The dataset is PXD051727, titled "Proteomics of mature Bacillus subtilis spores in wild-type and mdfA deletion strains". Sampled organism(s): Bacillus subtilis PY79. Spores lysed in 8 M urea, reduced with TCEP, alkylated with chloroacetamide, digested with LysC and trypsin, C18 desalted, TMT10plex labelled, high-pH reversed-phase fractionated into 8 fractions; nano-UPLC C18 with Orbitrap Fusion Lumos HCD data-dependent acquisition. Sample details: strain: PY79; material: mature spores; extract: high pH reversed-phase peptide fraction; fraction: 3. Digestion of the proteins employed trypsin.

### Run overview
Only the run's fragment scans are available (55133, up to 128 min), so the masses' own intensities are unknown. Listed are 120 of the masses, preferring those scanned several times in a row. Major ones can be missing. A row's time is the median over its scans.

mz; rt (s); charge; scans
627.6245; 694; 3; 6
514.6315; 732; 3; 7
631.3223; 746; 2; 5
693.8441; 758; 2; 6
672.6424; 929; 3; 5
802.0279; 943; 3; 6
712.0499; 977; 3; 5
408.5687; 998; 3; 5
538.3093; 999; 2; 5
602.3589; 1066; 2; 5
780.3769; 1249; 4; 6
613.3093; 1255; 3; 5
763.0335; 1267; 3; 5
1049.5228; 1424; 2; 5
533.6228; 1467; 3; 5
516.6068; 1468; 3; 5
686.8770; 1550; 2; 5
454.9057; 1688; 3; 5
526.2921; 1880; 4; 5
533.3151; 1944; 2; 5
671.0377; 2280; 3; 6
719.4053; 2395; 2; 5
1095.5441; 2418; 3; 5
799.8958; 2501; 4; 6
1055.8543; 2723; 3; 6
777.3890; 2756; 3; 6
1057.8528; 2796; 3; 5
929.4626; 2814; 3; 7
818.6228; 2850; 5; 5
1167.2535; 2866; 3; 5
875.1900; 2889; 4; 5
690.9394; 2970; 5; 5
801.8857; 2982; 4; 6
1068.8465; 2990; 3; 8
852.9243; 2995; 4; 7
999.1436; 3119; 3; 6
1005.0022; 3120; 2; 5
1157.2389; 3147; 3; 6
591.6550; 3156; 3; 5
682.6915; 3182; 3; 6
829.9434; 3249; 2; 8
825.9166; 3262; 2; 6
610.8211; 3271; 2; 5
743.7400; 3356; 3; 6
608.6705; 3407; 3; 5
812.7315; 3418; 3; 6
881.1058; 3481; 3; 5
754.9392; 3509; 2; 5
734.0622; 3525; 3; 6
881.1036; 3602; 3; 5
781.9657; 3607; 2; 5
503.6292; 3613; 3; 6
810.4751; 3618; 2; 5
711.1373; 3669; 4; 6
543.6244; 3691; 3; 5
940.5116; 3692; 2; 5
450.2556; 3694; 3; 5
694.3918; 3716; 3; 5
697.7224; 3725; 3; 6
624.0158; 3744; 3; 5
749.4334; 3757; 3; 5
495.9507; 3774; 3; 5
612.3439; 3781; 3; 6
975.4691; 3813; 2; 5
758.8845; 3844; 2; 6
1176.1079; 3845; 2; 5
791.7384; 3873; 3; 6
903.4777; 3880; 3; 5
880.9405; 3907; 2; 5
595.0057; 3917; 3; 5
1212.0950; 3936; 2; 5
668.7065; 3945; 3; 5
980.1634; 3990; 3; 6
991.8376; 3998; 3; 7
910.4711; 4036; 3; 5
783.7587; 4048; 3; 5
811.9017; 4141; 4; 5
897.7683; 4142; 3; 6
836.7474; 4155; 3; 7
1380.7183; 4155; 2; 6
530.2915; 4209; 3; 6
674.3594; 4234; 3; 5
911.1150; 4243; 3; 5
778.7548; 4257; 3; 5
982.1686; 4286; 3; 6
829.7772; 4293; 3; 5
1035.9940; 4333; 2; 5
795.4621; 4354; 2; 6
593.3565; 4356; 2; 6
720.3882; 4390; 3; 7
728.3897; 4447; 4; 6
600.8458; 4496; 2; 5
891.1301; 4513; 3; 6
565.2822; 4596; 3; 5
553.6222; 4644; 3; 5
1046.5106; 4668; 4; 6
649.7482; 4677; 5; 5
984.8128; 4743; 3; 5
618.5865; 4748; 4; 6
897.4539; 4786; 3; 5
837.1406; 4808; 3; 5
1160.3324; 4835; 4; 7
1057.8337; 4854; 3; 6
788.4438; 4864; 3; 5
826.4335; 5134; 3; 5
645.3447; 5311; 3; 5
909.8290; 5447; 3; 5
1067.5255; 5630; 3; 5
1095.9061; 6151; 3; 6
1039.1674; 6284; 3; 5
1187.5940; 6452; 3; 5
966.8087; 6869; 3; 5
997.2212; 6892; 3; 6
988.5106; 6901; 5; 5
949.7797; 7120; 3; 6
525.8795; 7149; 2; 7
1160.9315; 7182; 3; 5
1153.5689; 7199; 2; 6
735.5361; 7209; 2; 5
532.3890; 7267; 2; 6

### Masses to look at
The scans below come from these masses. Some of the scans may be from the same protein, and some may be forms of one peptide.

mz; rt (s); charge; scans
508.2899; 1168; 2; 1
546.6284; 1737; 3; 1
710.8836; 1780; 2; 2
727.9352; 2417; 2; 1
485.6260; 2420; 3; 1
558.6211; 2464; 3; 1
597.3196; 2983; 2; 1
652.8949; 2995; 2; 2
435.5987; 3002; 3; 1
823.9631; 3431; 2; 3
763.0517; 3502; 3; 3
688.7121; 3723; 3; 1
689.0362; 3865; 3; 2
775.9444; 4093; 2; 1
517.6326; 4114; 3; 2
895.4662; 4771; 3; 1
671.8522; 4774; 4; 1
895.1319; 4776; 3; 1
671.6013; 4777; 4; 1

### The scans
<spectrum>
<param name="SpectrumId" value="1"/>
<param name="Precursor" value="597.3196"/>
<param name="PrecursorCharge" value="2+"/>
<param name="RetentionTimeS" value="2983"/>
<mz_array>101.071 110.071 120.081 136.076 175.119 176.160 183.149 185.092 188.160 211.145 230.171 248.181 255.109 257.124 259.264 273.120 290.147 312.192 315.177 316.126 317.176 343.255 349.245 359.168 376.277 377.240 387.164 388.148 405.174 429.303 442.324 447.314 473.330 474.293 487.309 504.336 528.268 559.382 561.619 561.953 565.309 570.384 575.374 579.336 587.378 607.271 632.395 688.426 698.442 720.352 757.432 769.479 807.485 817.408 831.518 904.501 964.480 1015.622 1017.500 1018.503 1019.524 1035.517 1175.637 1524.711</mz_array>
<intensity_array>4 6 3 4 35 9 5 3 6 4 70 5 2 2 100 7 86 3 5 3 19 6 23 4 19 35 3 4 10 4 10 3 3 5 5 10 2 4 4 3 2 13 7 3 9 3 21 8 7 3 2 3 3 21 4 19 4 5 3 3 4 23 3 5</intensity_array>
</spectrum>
Candidate peptides:
1. [TMT6plex]-FPITTN[Deamidated]DR (prob. 99%)
Protein: Bifunctional cytochrome P450/NADPH--P450 reductase 1 (cypD, O08394)
Matched peaks:
F immonium 120.081
y1 175.119
whole tag 230.171
y2-NH3 273.120
y2 290.147
int PIT 312.192
a1 349.245
b1 377.240
y3-H2O 387.164
y3-NH3 388.148
y3 405.174
b2 474.293
int PITTN[Deamidated] 528.268
a3 559.382
b3 587.378
y5 607.271
b4 688.426
y6 720.352
y7 817.408
b6 904.501
b7 1019.524

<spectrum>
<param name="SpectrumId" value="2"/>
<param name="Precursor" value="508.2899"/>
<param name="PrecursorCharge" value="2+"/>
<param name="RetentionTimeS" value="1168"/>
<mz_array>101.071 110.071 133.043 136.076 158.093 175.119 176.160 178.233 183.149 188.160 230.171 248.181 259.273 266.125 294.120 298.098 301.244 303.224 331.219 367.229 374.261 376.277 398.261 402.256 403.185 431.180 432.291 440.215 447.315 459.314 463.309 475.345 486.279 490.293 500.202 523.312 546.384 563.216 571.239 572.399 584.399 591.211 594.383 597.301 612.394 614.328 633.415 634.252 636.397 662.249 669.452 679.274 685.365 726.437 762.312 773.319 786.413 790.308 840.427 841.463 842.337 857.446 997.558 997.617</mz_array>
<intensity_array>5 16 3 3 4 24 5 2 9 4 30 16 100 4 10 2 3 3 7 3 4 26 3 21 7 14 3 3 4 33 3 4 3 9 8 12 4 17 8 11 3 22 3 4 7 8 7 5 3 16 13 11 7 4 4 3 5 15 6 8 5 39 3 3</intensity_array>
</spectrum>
Candidate peptides:
1. [TMT6plex]-TAPLNDR (prob. 98%)
Protein: Bifunctional cytochrome P450/NADPH--P450 reductase 1 (cypD, O08394)
Matched peaks:
y1-NH3 158.093
y1 175.119
whole tag 230.171
a1 303.224
b1 331.219
a2 374.261
b2 402.256
a4 584.399
b4-H2O 594.383
y5-NH3 597.301
b4 612.394
y5 614.328
y6 685.365
b5 726.437
b6 841.463

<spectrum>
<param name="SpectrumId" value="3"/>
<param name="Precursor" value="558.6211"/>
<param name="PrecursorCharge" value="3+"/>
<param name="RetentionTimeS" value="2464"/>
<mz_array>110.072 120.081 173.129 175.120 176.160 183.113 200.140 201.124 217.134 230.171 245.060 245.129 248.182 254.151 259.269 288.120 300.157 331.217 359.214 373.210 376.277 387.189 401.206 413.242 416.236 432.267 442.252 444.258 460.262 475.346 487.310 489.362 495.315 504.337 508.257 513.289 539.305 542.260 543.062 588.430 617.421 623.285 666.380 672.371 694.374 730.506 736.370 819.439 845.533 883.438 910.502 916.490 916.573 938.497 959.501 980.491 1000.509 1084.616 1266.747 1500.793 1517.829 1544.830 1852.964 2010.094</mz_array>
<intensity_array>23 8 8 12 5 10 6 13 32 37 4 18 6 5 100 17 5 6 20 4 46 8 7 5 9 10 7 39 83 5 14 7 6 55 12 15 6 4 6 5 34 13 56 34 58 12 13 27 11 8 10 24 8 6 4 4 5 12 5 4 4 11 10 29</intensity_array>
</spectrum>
Candidate peptides:
1. [TMT6plex]-ETPHPFIN[Deamidated]SM[Oxidation]VR (prob. 99%)
Protein: Bifunctional cytochrome P450/NADPH--P450 reductase 1 (cypD, O08394)
Matched peaks:
H immonium 110.072
F immonium 120.081
y1 175.120
whole tag 230.171
a1 331.217
b1 359.214
a2 432.267
b2-H2O 442.252
y4-CH4SO 444.258
b2 460.262
y4 508.257
b3-H2O 539.305
y5 623.285
a4 666.380
y6-CH4SO 672.371
b4 694.374
y6 736.370
y7-CH4SO 819.439
y7 883.438
a6 910.502
y8-CH4SO 916.490
b6 938.497
y8 980.491

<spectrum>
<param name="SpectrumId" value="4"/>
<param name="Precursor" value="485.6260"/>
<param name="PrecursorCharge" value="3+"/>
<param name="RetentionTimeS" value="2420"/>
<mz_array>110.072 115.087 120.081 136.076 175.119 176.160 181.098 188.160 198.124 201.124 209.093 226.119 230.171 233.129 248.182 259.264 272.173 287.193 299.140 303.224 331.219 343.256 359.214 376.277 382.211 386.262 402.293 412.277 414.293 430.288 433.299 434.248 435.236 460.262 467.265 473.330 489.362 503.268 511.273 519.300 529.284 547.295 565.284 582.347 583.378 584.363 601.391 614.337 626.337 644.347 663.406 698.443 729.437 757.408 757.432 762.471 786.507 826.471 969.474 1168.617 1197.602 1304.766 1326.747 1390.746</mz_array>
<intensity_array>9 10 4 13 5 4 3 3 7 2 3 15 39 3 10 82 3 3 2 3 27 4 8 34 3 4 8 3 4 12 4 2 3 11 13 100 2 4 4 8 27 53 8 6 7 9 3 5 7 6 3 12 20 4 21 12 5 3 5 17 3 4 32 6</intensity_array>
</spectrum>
Candidate peptides:
1. [TMT6plex]-ETSPIPQPK[TMT6plex] (prob. 99%)
Protein: Bifunctional cytochrome P450/NADPH--P450 reductase 1 (cypD, O08394)
Matched peaks:
int PQ-CO 198.124
int PQ 226.119
whole tag 230.171
a1 331.219
b1 359.214
y1 376.277
b2 460.262
y2 473.330
a3 519.300
b3-H2O 529.284
b3 547.295
y3-H2O 583.378
y3-NH3 584.363
y3 601.391
b4-H2O 626.337
b4 644.347
y4 698.443
a5 729.437
b5 757.432

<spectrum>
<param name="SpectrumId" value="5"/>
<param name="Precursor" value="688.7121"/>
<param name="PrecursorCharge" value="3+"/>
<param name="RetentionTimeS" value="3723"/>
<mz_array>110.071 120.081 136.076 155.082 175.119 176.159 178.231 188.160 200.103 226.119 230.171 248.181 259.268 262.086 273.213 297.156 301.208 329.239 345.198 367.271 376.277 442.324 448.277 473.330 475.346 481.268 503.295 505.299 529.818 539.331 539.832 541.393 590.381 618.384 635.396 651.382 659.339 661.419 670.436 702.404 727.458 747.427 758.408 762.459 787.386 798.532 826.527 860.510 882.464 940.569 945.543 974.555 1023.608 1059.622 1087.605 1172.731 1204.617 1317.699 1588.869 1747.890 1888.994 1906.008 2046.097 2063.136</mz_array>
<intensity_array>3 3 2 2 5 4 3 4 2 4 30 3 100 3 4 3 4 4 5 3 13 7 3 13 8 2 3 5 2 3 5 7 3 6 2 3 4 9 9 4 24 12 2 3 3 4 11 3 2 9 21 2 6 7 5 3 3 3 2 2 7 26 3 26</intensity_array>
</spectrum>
Candidate peptides:
1. [TMT6plex]-AFGLELNENADK[TMT6plex]ER (prob. 90%)
Protein: Bifunctional cytochrome P450/NADPH--P450 reductase 1 (cypD, O08394)
Matched peaks:
F immonium 120.081
y1 175.119
whole tag 230.171
a1 273.213
b1 301.208
b2 448.277
y6++ 481.268
b3 505.299
b4 618.384
y3 661.419
b5 747.427
b6 860.510
y13++ 882.464
b7 974.555
y8 1204.617
y9 1317.699

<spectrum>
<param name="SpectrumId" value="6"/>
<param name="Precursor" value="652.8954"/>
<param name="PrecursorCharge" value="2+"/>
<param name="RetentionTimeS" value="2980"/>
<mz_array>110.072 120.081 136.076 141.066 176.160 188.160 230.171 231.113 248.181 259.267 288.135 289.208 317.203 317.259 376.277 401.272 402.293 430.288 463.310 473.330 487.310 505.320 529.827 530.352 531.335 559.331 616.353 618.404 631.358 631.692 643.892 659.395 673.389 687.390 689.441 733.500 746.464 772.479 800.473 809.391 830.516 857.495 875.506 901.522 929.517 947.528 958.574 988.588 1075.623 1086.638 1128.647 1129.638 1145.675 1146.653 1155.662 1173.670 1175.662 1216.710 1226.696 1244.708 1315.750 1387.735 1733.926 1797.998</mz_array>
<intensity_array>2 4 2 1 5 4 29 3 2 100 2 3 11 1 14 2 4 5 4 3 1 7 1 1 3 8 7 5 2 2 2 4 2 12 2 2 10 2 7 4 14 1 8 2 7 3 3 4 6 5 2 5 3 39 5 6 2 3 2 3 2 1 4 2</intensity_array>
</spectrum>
Candidate peptides:
1. [TMT6plex]-SIEGALEK[TMT6plex] (prob. 99%)
Protein: Bifunctional cytochrome P450/NADPH--P450 reductase 1 (cypD, O08394)
Matched peaks:
whole tag 230.171
a1 289.208
b1 317.203
y1 376.277
a2 402.293
b2 430.288
y2-H2O 487.310
y2 505.320
a3 531.335
b3 559.331
b4 616.353
y3 618.404
parent-H2O++ 643.892
a5 659.395
b5 687.390
y4 689.441
y5 746.464
a6 772.479
b6 800.473
y6-H2O 857.495
y6 875.506
a7 901.522
b7 929.517
y7 988.588

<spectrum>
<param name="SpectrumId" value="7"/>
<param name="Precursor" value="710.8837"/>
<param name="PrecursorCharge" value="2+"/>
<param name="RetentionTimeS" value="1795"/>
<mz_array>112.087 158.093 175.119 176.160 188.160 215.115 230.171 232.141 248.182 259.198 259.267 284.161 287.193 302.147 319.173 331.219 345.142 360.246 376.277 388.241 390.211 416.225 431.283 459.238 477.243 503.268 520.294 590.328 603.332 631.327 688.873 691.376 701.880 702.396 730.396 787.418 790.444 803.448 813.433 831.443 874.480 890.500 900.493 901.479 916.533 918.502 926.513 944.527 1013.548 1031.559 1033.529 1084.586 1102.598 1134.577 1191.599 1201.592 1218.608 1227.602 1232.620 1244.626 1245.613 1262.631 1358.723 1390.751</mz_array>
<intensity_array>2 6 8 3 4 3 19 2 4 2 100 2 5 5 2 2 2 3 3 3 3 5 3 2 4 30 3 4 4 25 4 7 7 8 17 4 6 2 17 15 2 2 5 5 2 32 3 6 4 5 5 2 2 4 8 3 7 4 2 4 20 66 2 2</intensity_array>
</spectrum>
Candidate peptides:
1. [TMT6plex]-GTDQVTLSASGR (prob. 99%)
Protein: Bifunctional cytochrome P450/NADPH--P450 reductase 1 (cypD, O08394)
Matched peaks:
R-NH3 immonium 112.087
y1-NH3 158.093
y1 175.119
y2-NH3 215.115
whole tag 230.171
y2 232.141
a1 259.198
b1 287.193
y3-NH3 302.147
y3 319.173
int TDQ 345.142
a2 360.246
b2 388.241
y4 390.211
y5 477.243
b3 503.268
y6 590.328
a4 603.332
b4 631.327
y7 691.376
parent-H2O++ 701.880
a5 702.396
b5 730.396
y8 790.444
a6 803.448
b6-H2O 813.433
b6 831.443
y9-H2O 900.493
y9-NH3 901.479
a7 916.533
y9 918.502
b7-H2O 926.513
b7 944.527
b8-H2O 1013.548
b8 1031.559
y10 1033.529
b9-H2O 1084.586
b9 1102.598
y11 1134.577

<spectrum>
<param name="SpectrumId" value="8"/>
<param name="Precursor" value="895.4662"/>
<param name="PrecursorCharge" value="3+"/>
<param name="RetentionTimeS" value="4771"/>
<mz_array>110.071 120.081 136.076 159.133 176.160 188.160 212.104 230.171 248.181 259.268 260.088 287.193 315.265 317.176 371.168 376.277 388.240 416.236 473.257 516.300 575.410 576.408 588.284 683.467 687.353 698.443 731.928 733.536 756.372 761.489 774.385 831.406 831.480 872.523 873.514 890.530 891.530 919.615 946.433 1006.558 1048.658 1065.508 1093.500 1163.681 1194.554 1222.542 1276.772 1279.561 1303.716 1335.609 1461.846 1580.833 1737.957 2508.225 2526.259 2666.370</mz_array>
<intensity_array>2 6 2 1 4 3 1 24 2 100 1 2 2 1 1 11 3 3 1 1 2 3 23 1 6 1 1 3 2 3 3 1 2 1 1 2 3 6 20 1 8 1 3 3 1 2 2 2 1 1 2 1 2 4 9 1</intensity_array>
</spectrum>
Candidate peptides:
1. [TMT6plex]-GEGDVSGDFEGQLDEWK[TMT6plex]K[TMT6plex] at M+1 (prob. 99%)
Protein: Bifunctional cytochrome P450/NADPH--P450 reductase 1 (cypD, O08394)
Matched peaks:
F immonium 120.081
whole tag 230.171
int SGD 260.088
b1 287.193
y1 376.277
a2 388.240
b2 416.236
b3 473.257
b4 588.284
b5 687.353
y2 733.536
b6-H2O 756.372
b6 774.385
b7 831.406
y3 919.615
b8 946.433
y4 1048.658
a9 1065.508
b9 1093.500
y5 1163.681
a10 1194.554
b10 1222.542
y6 1276.772
b11 1279.561
y8 1461.846
y10 1737.957

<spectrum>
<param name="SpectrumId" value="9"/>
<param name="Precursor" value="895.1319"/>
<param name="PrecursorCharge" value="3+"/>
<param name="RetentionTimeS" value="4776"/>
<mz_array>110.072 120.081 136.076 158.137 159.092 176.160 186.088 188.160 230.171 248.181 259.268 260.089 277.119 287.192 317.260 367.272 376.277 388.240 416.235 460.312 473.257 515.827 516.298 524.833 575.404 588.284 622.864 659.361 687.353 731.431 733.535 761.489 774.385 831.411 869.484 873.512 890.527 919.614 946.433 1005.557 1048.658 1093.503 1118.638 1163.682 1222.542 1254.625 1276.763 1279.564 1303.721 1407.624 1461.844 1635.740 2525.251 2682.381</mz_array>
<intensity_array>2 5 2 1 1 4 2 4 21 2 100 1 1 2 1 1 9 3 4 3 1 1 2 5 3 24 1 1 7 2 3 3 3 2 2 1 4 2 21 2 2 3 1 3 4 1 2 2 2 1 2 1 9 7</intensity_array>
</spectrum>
Candidate peptides:
1. [TMT6plex]-GEGDVSGDFEGQLDEWK[TMT6plex]K[TMT6plex] (prob. 99%)
Protein: Bifunctional cytochrome P450/NADPH--P450 reductase 1 (cypD, O08394)
Matched peaks:
F immonium 120.081
W immonium 159.092
int GQ 186.088
whole tag 230.171
int SGD 260.089
int FE 277.119
b1 287.192
y2++ 367.272
y1 376.277
a2 388.240
b2 416.235
y3++ 460.312
b3 473.257
y4-H2O++ 515.827
y4++ 524.833
b4 588.284
a5 659.361
b5 687.353
y8++ 731.431
y2 733.535
b6 774.385
b7 831.411
y10++ 869.484
y3 919.614
b8 946.433
y4 1048.658
b9 1093.503
y5 1163.682
b10 1222.542
y6 1276.763
b11 1279.564
b12 1407.624
y8 1461.844
b14 1635.740

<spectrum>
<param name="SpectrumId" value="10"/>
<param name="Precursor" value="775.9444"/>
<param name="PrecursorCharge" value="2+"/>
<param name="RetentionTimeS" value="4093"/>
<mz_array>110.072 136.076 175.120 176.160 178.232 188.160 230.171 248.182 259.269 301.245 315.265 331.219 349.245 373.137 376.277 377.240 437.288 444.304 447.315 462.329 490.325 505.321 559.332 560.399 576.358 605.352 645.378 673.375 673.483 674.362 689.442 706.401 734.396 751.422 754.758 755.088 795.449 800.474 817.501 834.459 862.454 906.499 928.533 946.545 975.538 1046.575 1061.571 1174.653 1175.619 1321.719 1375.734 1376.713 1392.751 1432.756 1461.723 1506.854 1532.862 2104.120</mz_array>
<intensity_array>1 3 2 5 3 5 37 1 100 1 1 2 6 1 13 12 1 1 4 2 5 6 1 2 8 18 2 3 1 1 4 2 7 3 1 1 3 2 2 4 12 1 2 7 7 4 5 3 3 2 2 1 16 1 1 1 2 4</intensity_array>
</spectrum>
Candidate peptides:
1. [TMT6plex]-FIDEQLAEK[TMT6plex] (prob. 99%)
Protein: Bifunctional cytochrome P450/NADPH--P450 reductase 1 (cypD, O08394)
Matched peaks:
whole tag 230.171
a1 349.245
int DEQ 373.137
y1 376.277
b1 377.240
a2 462.329
b2 490.325
y2 505.321
y3-NH3 559.332
y3 576.358
b3 605.352
y4 689.442
a4 706.401
b4 734.396
y5-NH3 800.474
y5 817.501
a5 834.459
b5 862.454
y6-H2O 928.533
y6 946.545
b6 975.538
b7 1046.575
y7 1061.571
y8 1174.653
b8 1175.619
Looks chimeric with: [TMT6plex]-TLNDM[Oxidation]RQEYEQLIAK[TMT6plex]/3 at m/z 776.09, with b2 444.304, y2 447.315, y3 560.399, b4 673.375, y4 673.483, y10 1506.854

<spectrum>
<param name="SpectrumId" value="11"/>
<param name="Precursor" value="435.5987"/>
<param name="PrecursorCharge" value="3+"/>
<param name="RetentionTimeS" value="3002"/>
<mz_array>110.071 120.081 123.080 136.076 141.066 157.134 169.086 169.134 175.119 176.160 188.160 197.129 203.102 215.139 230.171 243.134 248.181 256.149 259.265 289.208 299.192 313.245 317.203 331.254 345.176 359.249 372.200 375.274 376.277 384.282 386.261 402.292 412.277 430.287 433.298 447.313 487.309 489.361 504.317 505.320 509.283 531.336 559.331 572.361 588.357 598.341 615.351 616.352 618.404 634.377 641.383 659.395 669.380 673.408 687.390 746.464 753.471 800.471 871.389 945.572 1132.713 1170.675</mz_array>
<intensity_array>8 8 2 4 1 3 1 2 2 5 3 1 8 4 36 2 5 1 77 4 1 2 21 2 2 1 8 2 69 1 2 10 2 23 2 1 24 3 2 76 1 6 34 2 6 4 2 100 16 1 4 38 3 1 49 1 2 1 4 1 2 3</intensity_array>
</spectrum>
The same neutral mass as scan 6, in a different charge state and at about the same time. Recurring here: scan 6's b3, b4, b5, b6, y1, y2, y3 and y5.
Candidate peptides:
1. [TMT6plex]-SIEGALEK[TMT6plex] (prob. 99%)
Protein: Bifunctional cytochrome P450/NADPH--P450 reductase 1 (cypD, O08394)
Matched peaks:
int IE-CO 215.139
whole tag 230.171
int IE 243.134
a1 289.208
b1 317.203
y1-NH3 359.249
y1 376.277
a2 402.292
b2-H2O 412.277
b2 430.287
y2-H2O 487.309
y2 505.320
a3 531.336
b3 559.331
a4 588.357
b4-H2O 598.341
b4 616.352
y3 618.404
a5 659.395
b5-H2O 669.380
b5 687.390
y5 746.464
b6 800.471

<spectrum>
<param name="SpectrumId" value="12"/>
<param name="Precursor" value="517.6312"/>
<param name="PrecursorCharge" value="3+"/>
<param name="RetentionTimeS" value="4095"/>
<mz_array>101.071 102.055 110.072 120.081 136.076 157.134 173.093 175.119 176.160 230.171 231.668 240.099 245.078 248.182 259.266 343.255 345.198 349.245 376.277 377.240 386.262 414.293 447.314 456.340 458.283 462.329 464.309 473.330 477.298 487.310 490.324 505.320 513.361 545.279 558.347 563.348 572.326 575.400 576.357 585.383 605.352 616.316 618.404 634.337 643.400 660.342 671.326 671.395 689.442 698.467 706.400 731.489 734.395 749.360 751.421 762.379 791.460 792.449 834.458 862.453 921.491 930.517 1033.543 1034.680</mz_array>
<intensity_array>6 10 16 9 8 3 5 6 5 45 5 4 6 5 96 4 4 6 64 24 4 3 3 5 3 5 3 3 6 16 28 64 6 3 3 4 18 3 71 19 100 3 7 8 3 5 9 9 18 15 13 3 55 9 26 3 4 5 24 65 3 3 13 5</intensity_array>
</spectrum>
The same neutral mass as scan 10, in a different charge state and at about the same time. The peaks in common include scan 10's b2, b3, b4, b5, y1, y2, y3 and y4.
Candidate peptides:
1. [TMT6plex]-FIDEQLAEK[TMT6plex] (prob. 99%)
Protein: Bifunctional cytochrome P450/NADPH--P450 reductase 1 (cypD, O08394)
Matched peaks:
Q immonium 101.071
E immonium 102.055
F immonium 120.081
whole tag 230.171
int DE 245.078
a1 349.245
y1 376.277
b1 377.240
a2 462.329
y2-H2O 487.310
b2 490.324
y2 505.320
y3-H2O 558.347
y3 576.357
b3 605.352
y4 689.442
a4 706.400
b4 734.395
a5 834.458
b5 862.453

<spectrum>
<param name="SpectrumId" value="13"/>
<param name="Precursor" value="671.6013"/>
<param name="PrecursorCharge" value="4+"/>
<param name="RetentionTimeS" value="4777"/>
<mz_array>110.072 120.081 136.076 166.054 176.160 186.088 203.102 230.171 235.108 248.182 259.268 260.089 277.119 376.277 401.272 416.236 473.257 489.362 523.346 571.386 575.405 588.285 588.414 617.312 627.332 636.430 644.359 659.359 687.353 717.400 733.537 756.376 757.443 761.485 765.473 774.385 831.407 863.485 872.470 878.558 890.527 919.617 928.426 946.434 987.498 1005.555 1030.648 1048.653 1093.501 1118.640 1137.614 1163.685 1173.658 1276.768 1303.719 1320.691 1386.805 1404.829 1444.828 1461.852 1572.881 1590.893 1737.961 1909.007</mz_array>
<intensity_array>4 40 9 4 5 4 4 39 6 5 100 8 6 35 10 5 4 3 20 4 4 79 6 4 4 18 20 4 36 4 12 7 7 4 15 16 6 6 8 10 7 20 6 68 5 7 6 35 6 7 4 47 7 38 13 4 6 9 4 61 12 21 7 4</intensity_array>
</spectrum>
The same neutral mass as scan 9, at another charge and at about the same time. The peaks in common include that scan's b9, y1, y2, y3, y4, y5, y6 and y8.
Candidate peptides:
1. [TMT6plex]-GEGDVSGDFEGQLDEWK[TMT6plex]K[TMT6plex] (prob. 99%)
Protein: Bifunctional cytochrome P450/NADPH--P450 reductase 1 (cypD, O08394)
Matched peaks:
F immonium 120.081
int GQ 186.088
whole tag 230.171
int SGD 260.089
int FE 277.119
y1 376.277
b2 416.236
b3 473.257
b4 588.285
a5 659.359
b5 687.353
y2 733.537
b6-H2O 756.376
b6 774.385
b7 831.407
y3 919.617
b8-H2O 928.426
b8 946.434
y4-H2O 1030.648
y4 1048.653
b9 1093.501
y5 1163.685
y6 1276.768
y7 1404.829
y8-NH3 1444.828
y8 1461.852
y9-H2O 1572.881
y9 1590.893
y10 1737.961

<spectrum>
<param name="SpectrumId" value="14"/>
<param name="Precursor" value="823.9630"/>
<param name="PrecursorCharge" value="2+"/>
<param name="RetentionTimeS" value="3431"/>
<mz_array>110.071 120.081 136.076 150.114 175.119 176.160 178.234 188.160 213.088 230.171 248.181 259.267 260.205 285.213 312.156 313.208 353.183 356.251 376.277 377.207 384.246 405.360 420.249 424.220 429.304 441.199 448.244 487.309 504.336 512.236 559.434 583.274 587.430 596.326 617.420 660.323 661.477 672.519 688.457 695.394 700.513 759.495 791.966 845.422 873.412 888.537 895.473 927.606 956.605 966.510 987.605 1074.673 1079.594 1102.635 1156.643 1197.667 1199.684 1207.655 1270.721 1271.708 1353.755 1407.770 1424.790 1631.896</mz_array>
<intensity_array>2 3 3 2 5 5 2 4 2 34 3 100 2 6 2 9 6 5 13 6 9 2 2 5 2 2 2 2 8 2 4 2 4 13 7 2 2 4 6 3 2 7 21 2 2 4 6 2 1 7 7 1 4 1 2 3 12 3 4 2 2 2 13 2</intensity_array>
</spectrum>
Candidate peptides:
1. [TMT6plex]-M[Oxidation]APDVEAALQK[TMT6plex] (prob. 99%)
Protein: Bifunctional cytochrome P450/NADPH--P450 reductase 1 (cypD, O08394)
Matched peaks:
whole tag 230.171
int PDV 312.156
y1 376.277
b1 377.207
b2-CH4SO 384.246
a2 420.249
int PDVE 441.199
b2 448.244
y2-NH3 487.309
y2 504.336
int PDVEA 512.236
int PDVEAA 583.274
b4-CH4SO 596.326
y3 617.420
b4 660.323
y4 688.457
b5-CH4SO 695.394
y5 759.495
parent-CH4SO++ 791.966
y6 888.537
b7-CH4SO 895.473
b8-CH4SO 966.510
y7 987.605
b9-CH4SO 1079.594
y8 1102.635
y9 1199.684
b10-CH4SO 1207.655
y10 1270.721

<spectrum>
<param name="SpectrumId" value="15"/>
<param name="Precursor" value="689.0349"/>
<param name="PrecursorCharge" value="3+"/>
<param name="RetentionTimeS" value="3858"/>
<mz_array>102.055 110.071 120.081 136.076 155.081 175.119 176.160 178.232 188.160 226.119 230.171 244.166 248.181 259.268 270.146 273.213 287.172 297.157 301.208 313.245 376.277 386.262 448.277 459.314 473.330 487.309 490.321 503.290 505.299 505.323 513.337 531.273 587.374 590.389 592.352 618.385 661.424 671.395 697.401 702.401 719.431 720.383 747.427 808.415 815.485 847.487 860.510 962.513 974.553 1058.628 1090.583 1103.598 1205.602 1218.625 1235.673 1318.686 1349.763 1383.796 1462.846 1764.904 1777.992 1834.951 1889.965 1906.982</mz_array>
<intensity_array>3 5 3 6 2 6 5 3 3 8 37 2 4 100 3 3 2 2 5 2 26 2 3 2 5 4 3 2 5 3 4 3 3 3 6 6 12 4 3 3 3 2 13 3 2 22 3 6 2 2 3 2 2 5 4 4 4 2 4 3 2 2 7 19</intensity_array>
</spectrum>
Relative to scan 5, the neutral mass is about 0.97 Da heavier. The peaks in common include scan 5's b2, b3, b4, b5, b6, b7, y1 and y3. Shifted by that mass: that scan's y8 to 1205.602, y9 to 1318.686.
Candidate peptides:
1. [TMT6plex]-AFGLELNEN[Deamidated]ADK[TMT6plex]ER (prob. 99%)
Protein: Bifunctional cytochrome P450/NADPH--P450 reductase 1 (cypD, O08394)
Matched peaks:
E immonium 102.055
F immonium 120.081
y1 175.119
whole tag 230.171
a1 273.213
b1 301.208
b2 448.277
b3 505.299
a4 590.389
b4 618.385
y3 661.424
a5 719.431
b5 747.427
y5 847.487
b6 860.510
y6 962.513
b7 974.553
b8 1103.598
y8 1205.602
b9 1218.625
y9 1318.686
y13 1764.904

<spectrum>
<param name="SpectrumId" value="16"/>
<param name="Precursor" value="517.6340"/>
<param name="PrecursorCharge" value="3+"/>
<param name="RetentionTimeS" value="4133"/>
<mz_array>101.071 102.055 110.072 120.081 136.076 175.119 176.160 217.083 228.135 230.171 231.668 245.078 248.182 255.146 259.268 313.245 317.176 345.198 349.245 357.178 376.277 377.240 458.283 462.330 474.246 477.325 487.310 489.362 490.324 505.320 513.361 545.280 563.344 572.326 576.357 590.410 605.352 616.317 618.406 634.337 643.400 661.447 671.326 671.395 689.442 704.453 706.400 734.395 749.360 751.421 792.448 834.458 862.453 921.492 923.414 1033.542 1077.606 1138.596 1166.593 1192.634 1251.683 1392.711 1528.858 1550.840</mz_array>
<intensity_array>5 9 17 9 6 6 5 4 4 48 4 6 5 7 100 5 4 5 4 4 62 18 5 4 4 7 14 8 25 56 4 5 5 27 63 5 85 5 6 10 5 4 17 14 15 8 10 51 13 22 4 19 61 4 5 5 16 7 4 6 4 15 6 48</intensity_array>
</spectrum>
The same neutral mass as scan 10, in a different charge state. Recurring here: that scan's b2, b3, b4, b5, y1, y2, y3 and y4.
Candidate peptides:
1. [TMT6plex]-FIDEQLAEK[TMT6plex] (prob. 99%)
Protein: Bifunctional cytochrome P450/NADPH--P450 reductase 1 (cypD, O08394)
Matched peaks:
Q immonium 101.071
E immonium 102.055
F immonium 120.081
int DE-CO 217.083
whole tag 230.171
int DE 245.078
a1 349.245
y1 376.277
b1 377.240
a2 462.330
y2-H2O 487.310
b2 490.324
y2 505.320
y3 576.357
b3 605.352
y4 689.442
a4 706.400
b4 734.395
a5 834.458
b5 862.453

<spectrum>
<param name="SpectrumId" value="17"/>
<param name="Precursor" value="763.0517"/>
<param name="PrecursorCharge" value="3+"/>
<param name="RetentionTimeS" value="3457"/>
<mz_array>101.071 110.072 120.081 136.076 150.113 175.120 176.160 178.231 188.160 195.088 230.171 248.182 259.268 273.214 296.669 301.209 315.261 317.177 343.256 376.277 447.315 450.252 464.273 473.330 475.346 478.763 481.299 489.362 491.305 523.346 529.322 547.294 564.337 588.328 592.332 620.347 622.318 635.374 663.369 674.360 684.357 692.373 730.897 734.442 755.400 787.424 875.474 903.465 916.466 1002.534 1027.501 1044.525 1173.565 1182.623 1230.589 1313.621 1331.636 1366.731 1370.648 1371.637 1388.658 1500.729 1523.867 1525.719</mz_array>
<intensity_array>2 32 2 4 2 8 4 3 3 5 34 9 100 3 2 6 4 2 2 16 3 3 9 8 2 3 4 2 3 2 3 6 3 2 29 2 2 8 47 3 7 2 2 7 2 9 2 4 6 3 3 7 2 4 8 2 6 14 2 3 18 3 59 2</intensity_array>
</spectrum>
Candidate peptides:
1. [TMT6plex]-AYQAVHGTGEQEAQNWLR (prob. 99%)
Protein: Bifunctional cytochrome P450/NADPH--P450 reductase 1 (cypD, O08394)
Matched peaks:
Q immonium 101.071
H immonium 110.072
Y immonium 136.076
y1 175.120
whole tag 230.171
a1 273.214
b1 301.209
b6++ 450.252
b2 464.273
b7++ 478.763
a3 564.337
y4 588.328
b3 592.332
b10++ 622.318
a4 635.374
b4 663.369
y6 787.424
y7 916.466
y8-NH3 1027.501
y8 1044.525
y9 1173.565
y10 1230.589
y11-H2O 1313.621
y11 1331.636
y12-H2O 1370.648
y12-NH3 1371.637
y12 1388.658
b12 1500.729
y13 1525.719

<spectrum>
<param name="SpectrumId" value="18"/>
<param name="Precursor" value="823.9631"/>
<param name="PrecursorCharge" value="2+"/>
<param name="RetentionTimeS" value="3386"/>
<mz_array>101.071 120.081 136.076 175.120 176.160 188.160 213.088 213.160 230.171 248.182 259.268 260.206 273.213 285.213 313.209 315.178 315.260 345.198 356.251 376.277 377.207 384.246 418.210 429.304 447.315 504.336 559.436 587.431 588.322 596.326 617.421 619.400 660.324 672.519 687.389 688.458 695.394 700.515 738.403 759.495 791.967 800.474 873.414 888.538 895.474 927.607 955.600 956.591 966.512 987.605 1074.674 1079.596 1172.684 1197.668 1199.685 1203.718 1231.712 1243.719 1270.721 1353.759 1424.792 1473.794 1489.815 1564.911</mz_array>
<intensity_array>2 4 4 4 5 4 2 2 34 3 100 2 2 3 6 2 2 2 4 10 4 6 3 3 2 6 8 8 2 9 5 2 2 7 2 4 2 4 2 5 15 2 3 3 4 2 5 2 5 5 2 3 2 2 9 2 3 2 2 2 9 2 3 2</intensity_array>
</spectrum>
Same precursor as scan 14. Shared peaks include that scan's y2, y3, y4, y5, y6, y7, y9 and y10.
Candidate peptides:
1. [TMT6plex]-M[Oxidation]APDVEAALQK[TMT6plex] (prob. 90%)
Protein: Bifunctional cytochrome P450/NADPH--P450 reductase 1 (cypD, O08394)
Matched peaks:
Q immonium 101.071
whole tag 230.171
y1 376.277
b1 377.207
b2-CH4SO 384.246
y2 504.336
b4-CH4SO 596.326
y3 617.421
b4 660.324
y4 688.458
b5-CH4SO 695.394
y5 759.495
parent-CH4SO++ 791.967
y6 888.538
b7-CH4SO 895.474
b8-CH4SO 966.512
y7 987.605
b9-CH4SO 1079.596
y9 1199.685
y10 1270.721

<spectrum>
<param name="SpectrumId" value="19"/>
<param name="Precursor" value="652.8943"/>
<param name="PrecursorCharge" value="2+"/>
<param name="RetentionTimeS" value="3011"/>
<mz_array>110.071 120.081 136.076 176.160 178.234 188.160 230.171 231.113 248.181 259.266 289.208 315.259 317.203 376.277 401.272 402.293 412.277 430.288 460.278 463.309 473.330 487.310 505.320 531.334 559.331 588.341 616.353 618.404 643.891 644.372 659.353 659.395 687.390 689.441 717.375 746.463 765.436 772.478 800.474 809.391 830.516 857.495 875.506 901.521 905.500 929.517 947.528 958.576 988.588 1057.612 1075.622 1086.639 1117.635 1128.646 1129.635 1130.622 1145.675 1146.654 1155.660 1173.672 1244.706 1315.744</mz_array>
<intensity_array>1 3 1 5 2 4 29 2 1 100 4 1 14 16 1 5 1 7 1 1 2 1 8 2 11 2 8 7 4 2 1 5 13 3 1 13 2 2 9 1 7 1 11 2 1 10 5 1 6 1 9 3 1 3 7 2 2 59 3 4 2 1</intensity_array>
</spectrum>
The same neutral mass as scan 11, at another charge and at about the same time. The peaks in common include scan 11's b3, b4, b5, b6, y1, y2, y3 and y5.
Candidate peptides:
1. [TMT6plex]-SIEGALEK[TMT6plex] (prob. 99%)
Protein: Bifunctional cytochrome P450/NADPH--P450 reductase 1 (cypD, O08394)
Matched peaks:
whole tag 230.171
a1 289.208
b1 317.203
y1 376.277
a2 402.293
b2-H2O 412.277
b2 430.288
y2-H2O 487.310
y2 505.320
a3 531.334
b3 559.331
b4 616.353
y3 618.404
parent-H2O++ 643.891
a5 659.395
b5 687.390
y4 689.441
y5 746.463
a6 772.478
b6 800.474
y6-H2O 857.495
y6 875.506
a7 901.521
b7 929.517
y7 988.588

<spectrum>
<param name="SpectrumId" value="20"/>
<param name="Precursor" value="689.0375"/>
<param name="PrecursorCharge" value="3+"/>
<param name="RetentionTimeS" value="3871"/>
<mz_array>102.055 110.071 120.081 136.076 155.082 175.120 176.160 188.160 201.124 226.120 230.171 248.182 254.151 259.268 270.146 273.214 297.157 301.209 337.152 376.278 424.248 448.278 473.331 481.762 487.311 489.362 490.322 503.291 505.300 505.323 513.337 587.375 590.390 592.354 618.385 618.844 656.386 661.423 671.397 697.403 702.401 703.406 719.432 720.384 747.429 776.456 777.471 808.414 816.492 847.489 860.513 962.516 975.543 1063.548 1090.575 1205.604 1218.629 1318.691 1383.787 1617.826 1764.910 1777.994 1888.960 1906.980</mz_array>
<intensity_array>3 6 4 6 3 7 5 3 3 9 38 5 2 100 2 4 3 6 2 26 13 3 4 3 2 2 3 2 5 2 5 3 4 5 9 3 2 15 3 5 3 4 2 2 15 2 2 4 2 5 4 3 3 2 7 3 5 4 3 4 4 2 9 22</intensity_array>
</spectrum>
Same precursor as scan 15 and at about the same time. Shared peaks include scan 15's b9, y1, y3, y5, y6, y8, y9 and y13.
Candidate peptides:
1. [TMT6plex]-AFGLELNEN[Deamidated]ADK[TMT6plex]ER (prob. 85%)
2. [TMT6plex]-AFGLELN[Deamidated]ENADK[TMT6plex]ER (prob. 15%)
These differ only in where the modification sits.
Protein: Bifunctional cytochrome P450/NADPH--P450 reductase 1 (cypD, O08394)
Matched peaks under the best match:
E immonium 102.055
F immonium 120.081
y1 175.120
whole tag 230.171
a1 273.214
b1 301.209
y5++ 424.248
b2 448.278
y6++ 481.762
b3 505.300
a4 590.390
b4 618.385
y3 661.423
a5 719.432
b5 747.429
y4 776.456
y5 847.489
b6 860.513
y6 962.516
y8 1205.604
b9 1218.629
y9 1318.691
y12 1617.826
y13 1764.910

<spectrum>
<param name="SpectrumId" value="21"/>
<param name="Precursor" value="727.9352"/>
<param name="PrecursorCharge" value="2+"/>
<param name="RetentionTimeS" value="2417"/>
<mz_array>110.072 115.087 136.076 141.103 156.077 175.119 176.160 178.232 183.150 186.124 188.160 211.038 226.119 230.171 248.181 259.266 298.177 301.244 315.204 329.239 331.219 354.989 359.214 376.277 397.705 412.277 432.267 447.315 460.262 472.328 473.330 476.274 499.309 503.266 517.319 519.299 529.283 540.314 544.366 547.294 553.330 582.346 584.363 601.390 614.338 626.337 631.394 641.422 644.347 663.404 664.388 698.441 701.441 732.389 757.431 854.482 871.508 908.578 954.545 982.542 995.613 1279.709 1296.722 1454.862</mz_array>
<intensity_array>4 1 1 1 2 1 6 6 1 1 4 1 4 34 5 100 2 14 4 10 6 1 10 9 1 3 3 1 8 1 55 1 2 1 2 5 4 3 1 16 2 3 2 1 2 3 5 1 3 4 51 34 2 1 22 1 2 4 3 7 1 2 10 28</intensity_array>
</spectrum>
Same neutral mass as scan 4, in a different charge state and at about the same time. Shared peaks include scan 4's b2, b3, b4, b5, y1, y2, y3 and y4.
Candidate peptides:
1. [TMT6plex]-ETSPIPQPK[TMT6plex] (prob. 99%)
Protein: Bifunctional cytochrome P450/NADPH--P450 reductase 1 (cypD, O08394)
Matched peaks:
whole tag 230.171
int SPI 298.177
a1 331.219
b1 359.214
y1 376.277
a2 432.267
b2 460.262
y2 473.330
a3 519.299
b3-H2O 529.283
y8-NH3++ 540.314
b3 547.294
y3-NH3 584.363
y3 601.390
b4-H2O 626.337
b4 644.347
y4 698.441
b5 757.431
b6 854.482
y6 908.578
a7 954.545
b7 982.542
y7 995.613
parent 1454.862

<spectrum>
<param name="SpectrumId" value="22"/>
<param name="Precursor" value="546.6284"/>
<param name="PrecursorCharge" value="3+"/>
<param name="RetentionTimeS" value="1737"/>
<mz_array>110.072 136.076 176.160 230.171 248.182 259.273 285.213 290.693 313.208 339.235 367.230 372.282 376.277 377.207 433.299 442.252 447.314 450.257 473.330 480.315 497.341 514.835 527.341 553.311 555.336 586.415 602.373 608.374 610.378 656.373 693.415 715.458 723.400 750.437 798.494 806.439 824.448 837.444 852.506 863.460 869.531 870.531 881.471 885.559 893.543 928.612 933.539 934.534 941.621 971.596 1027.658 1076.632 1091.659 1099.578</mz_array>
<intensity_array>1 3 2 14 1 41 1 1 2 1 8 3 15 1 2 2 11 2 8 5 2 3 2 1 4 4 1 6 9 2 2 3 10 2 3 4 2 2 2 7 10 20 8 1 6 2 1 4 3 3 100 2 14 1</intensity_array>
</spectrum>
Candidate peptides:
1. [TMT6plex]-HLQDTGM[Oxidation]YAK[TMT6plex] (prob. 99%)
Protein: Bifunctional cytochrome P450/NADPH--P450 reductase 1 (cypD, O08394)
Matched peaks:
H immonium 110.072
Y immonium 136.076
whole tag 230.171
a1 339.235
b1 367.230
y1 376.277
y2 447.314
b2 480.315
b3 608.374
y3 610.378
y4-CH4SO 693.415
b4 723.400
y5-CH4SO 750.437
b5-H2O 806.439
b5 824.448
b6-H2O 863.460
b6 881.471

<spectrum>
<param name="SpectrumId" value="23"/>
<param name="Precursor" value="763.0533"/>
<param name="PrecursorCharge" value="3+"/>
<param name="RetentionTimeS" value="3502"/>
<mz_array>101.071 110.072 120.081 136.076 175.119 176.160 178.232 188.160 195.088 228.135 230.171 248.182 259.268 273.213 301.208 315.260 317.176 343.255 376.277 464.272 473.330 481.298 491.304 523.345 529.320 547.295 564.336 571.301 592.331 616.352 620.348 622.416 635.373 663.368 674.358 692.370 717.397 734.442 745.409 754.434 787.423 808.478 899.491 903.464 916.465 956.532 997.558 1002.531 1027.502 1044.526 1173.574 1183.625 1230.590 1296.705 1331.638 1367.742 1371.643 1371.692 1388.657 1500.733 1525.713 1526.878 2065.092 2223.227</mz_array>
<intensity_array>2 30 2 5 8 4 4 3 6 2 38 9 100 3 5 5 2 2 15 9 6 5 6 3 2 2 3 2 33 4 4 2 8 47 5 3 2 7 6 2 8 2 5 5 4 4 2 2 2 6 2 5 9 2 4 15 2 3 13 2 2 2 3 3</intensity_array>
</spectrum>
Same precursor as scan 17. Shared peaks include scan 17's y6, y7, y8, y9, y10, y11, y12 and y13.
Candidate peptides:
1. [TMT6plex]-AYQAVHGTGEQEAQNWLR (prob. 99%)
Protein: Bifunctional cytochrome P450/NADPH--P450 reductase 1 (cypD, O08394)
Matched peaks:
Q immonium 101.071
H immonium 110.072
Y immonium 136.076
y1 175.119
int HG 195.088
whole tag 230.171
a1 273.213
b1 301.208
b2 464.272
a3 564.336
y4-NH3 571.301
b3 592.331
a4 635.373
b4 663.368
b5-NH3 745.409
y6 787.423
b6 899.491
y7 916.465
y8-NH3 1027.502
y8 1044.526
y9 1173.574
y10 1230.590
y11 1331.638
y12-NH3 1371.643
b11 1371.692
y12 1388.657
b12 1500.733
y13 1525.713

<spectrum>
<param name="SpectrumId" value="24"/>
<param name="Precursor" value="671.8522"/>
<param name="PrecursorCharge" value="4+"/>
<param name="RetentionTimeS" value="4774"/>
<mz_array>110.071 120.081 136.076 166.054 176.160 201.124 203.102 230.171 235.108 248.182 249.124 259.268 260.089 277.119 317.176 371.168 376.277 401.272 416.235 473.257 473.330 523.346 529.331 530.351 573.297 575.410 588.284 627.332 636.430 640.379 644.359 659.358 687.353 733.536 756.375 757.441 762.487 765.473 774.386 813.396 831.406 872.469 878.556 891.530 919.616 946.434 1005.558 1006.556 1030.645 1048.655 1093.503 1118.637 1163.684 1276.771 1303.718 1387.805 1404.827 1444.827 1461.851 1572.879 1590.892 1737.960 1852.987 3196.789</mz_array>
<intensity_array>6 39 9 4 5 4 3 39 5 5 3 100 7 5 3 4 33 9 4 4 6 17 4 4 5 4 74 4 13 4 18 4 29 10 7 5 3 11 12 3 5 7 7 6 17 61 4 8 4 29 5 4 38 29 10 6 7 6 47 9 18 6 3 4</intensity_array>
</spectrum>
Candidate peptides:
1. [TMT6plex]-GEGDVSGDFEGQLDEWK[TMT6plex]K[TMT6plex] at M+1 (prob. 99%)
Protein: Bifunctional cytochrome P450/NADPH--P450 reductase 1 (cypD, O08394)
Matched peaks:
F immonium 120.081
whole tag 230.171
int FE-CO 249.124
int SGD 260.089
int FE 277.119
y1 376.277
b2 416.235
b3 473.257
b4 588.284
a5 659.358
b5 687.353
y2 733.536
b6-H2O 756.375
b6 774.386
b7-H2O 813.396
b7 831.406
y3 919.616
b8 946.434
y4-H2O 1030.645
y4 1048.655
b9 1093.503
y5 1163.684
y6 1276.771
y7-NH3 1387.805
y7 1404.827
y8-NH3 1444.827
y8 1461.851
y9-H2O 1572.879
y9 1590.892
y10 1737.960
y11 1852.987

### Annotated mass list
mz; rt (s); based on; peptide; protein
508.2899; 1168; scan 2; [TMT6plex]-TAPLNDR; cypD
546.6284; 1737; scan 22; [TMT6plex]-HLQDTGM[Oxidation]YAK[TMT6plex]; cypD
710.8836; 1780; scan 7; [TMT6plex]-GTDQVTLSASGR; cypD
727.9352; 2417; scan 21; [TMT6plex]-ETSPIPQPK[TMT6plex]; cypD
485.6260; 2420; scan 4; [TMT6plex]-ETSPIPQPK[TMT6plex]; cypD
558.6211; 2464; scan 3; [TMT6plex]-ETPHPFIN[Deamidated]SM[Oxidation]VR; cypD
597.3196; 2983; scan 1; [TMT6plex]-FPITTN[Deamidated]DR; cypD
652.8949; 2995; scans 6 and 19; [TMT6plex]-SIEGALEK[TMT6plex]; cypD
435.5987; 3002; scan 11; [TMT6plex]-SIEGALEK[TMT6plex]; cypD
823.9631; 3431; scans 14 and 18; [TMT6plex]-M[Oxidation]APDVEAALQK[TMT6plex]; cypD
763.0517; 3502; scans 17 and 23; [TMT6plex]-AYQAVHGTGEQEAQNWLR; cypD
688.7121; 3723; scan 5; [TMT6plex]-AFGLELNENADK[TMT6plex]ER; cypD
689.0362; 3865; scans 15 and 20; [TMT6plex]-AFGLELNEN[Deamidated]ADK[TMT6plex]ER; cypD
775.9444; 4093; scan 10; [TMT6plex]-FIDEQLAEK[TMT6plex]; cypD
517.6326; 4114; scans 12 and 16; [TMT6plex]-FIDEQLAEK[TMT6plex]; cypD
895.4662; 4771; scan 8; [TMT6plex]-GEGDVSGDFEGQLDEWK[TMT6plex]K[TMT6plex] at M+1; cypD
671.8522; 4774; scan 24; [TMT6plex]-GEGDVSGDFEGQLDEWK[TMT6plex]K[TMT6plex] at M+1; cypD
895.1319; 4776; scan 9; [TMT6plex]-GEGDVSGDFEGQLDEWK[TMT6plex]K[TMT6plex]; cypD
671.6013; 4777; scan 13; [TMT6plex]-GEGDVSGDFEGQLDEWK[TMT6plex]K[TMT6plex]; cypD

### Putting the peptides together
- Scans 1, 2, 3, 4, 5, 6, 7, 8, 9, 10, 11, 12, 13, 14, 15, 16, 17, 18, 19, 20, 21, 22, 23 and 24: 12 peptides of Bifunctional cytochrome P450/NADPH--P450 reductase 1 (cypD, O08394). These scans cover residues 3-11, 72-79, 170-181, 348-355, 524-530, 595-603, 612-629, 638-651, 734-745 and 1017-1055 of its 1061 residues.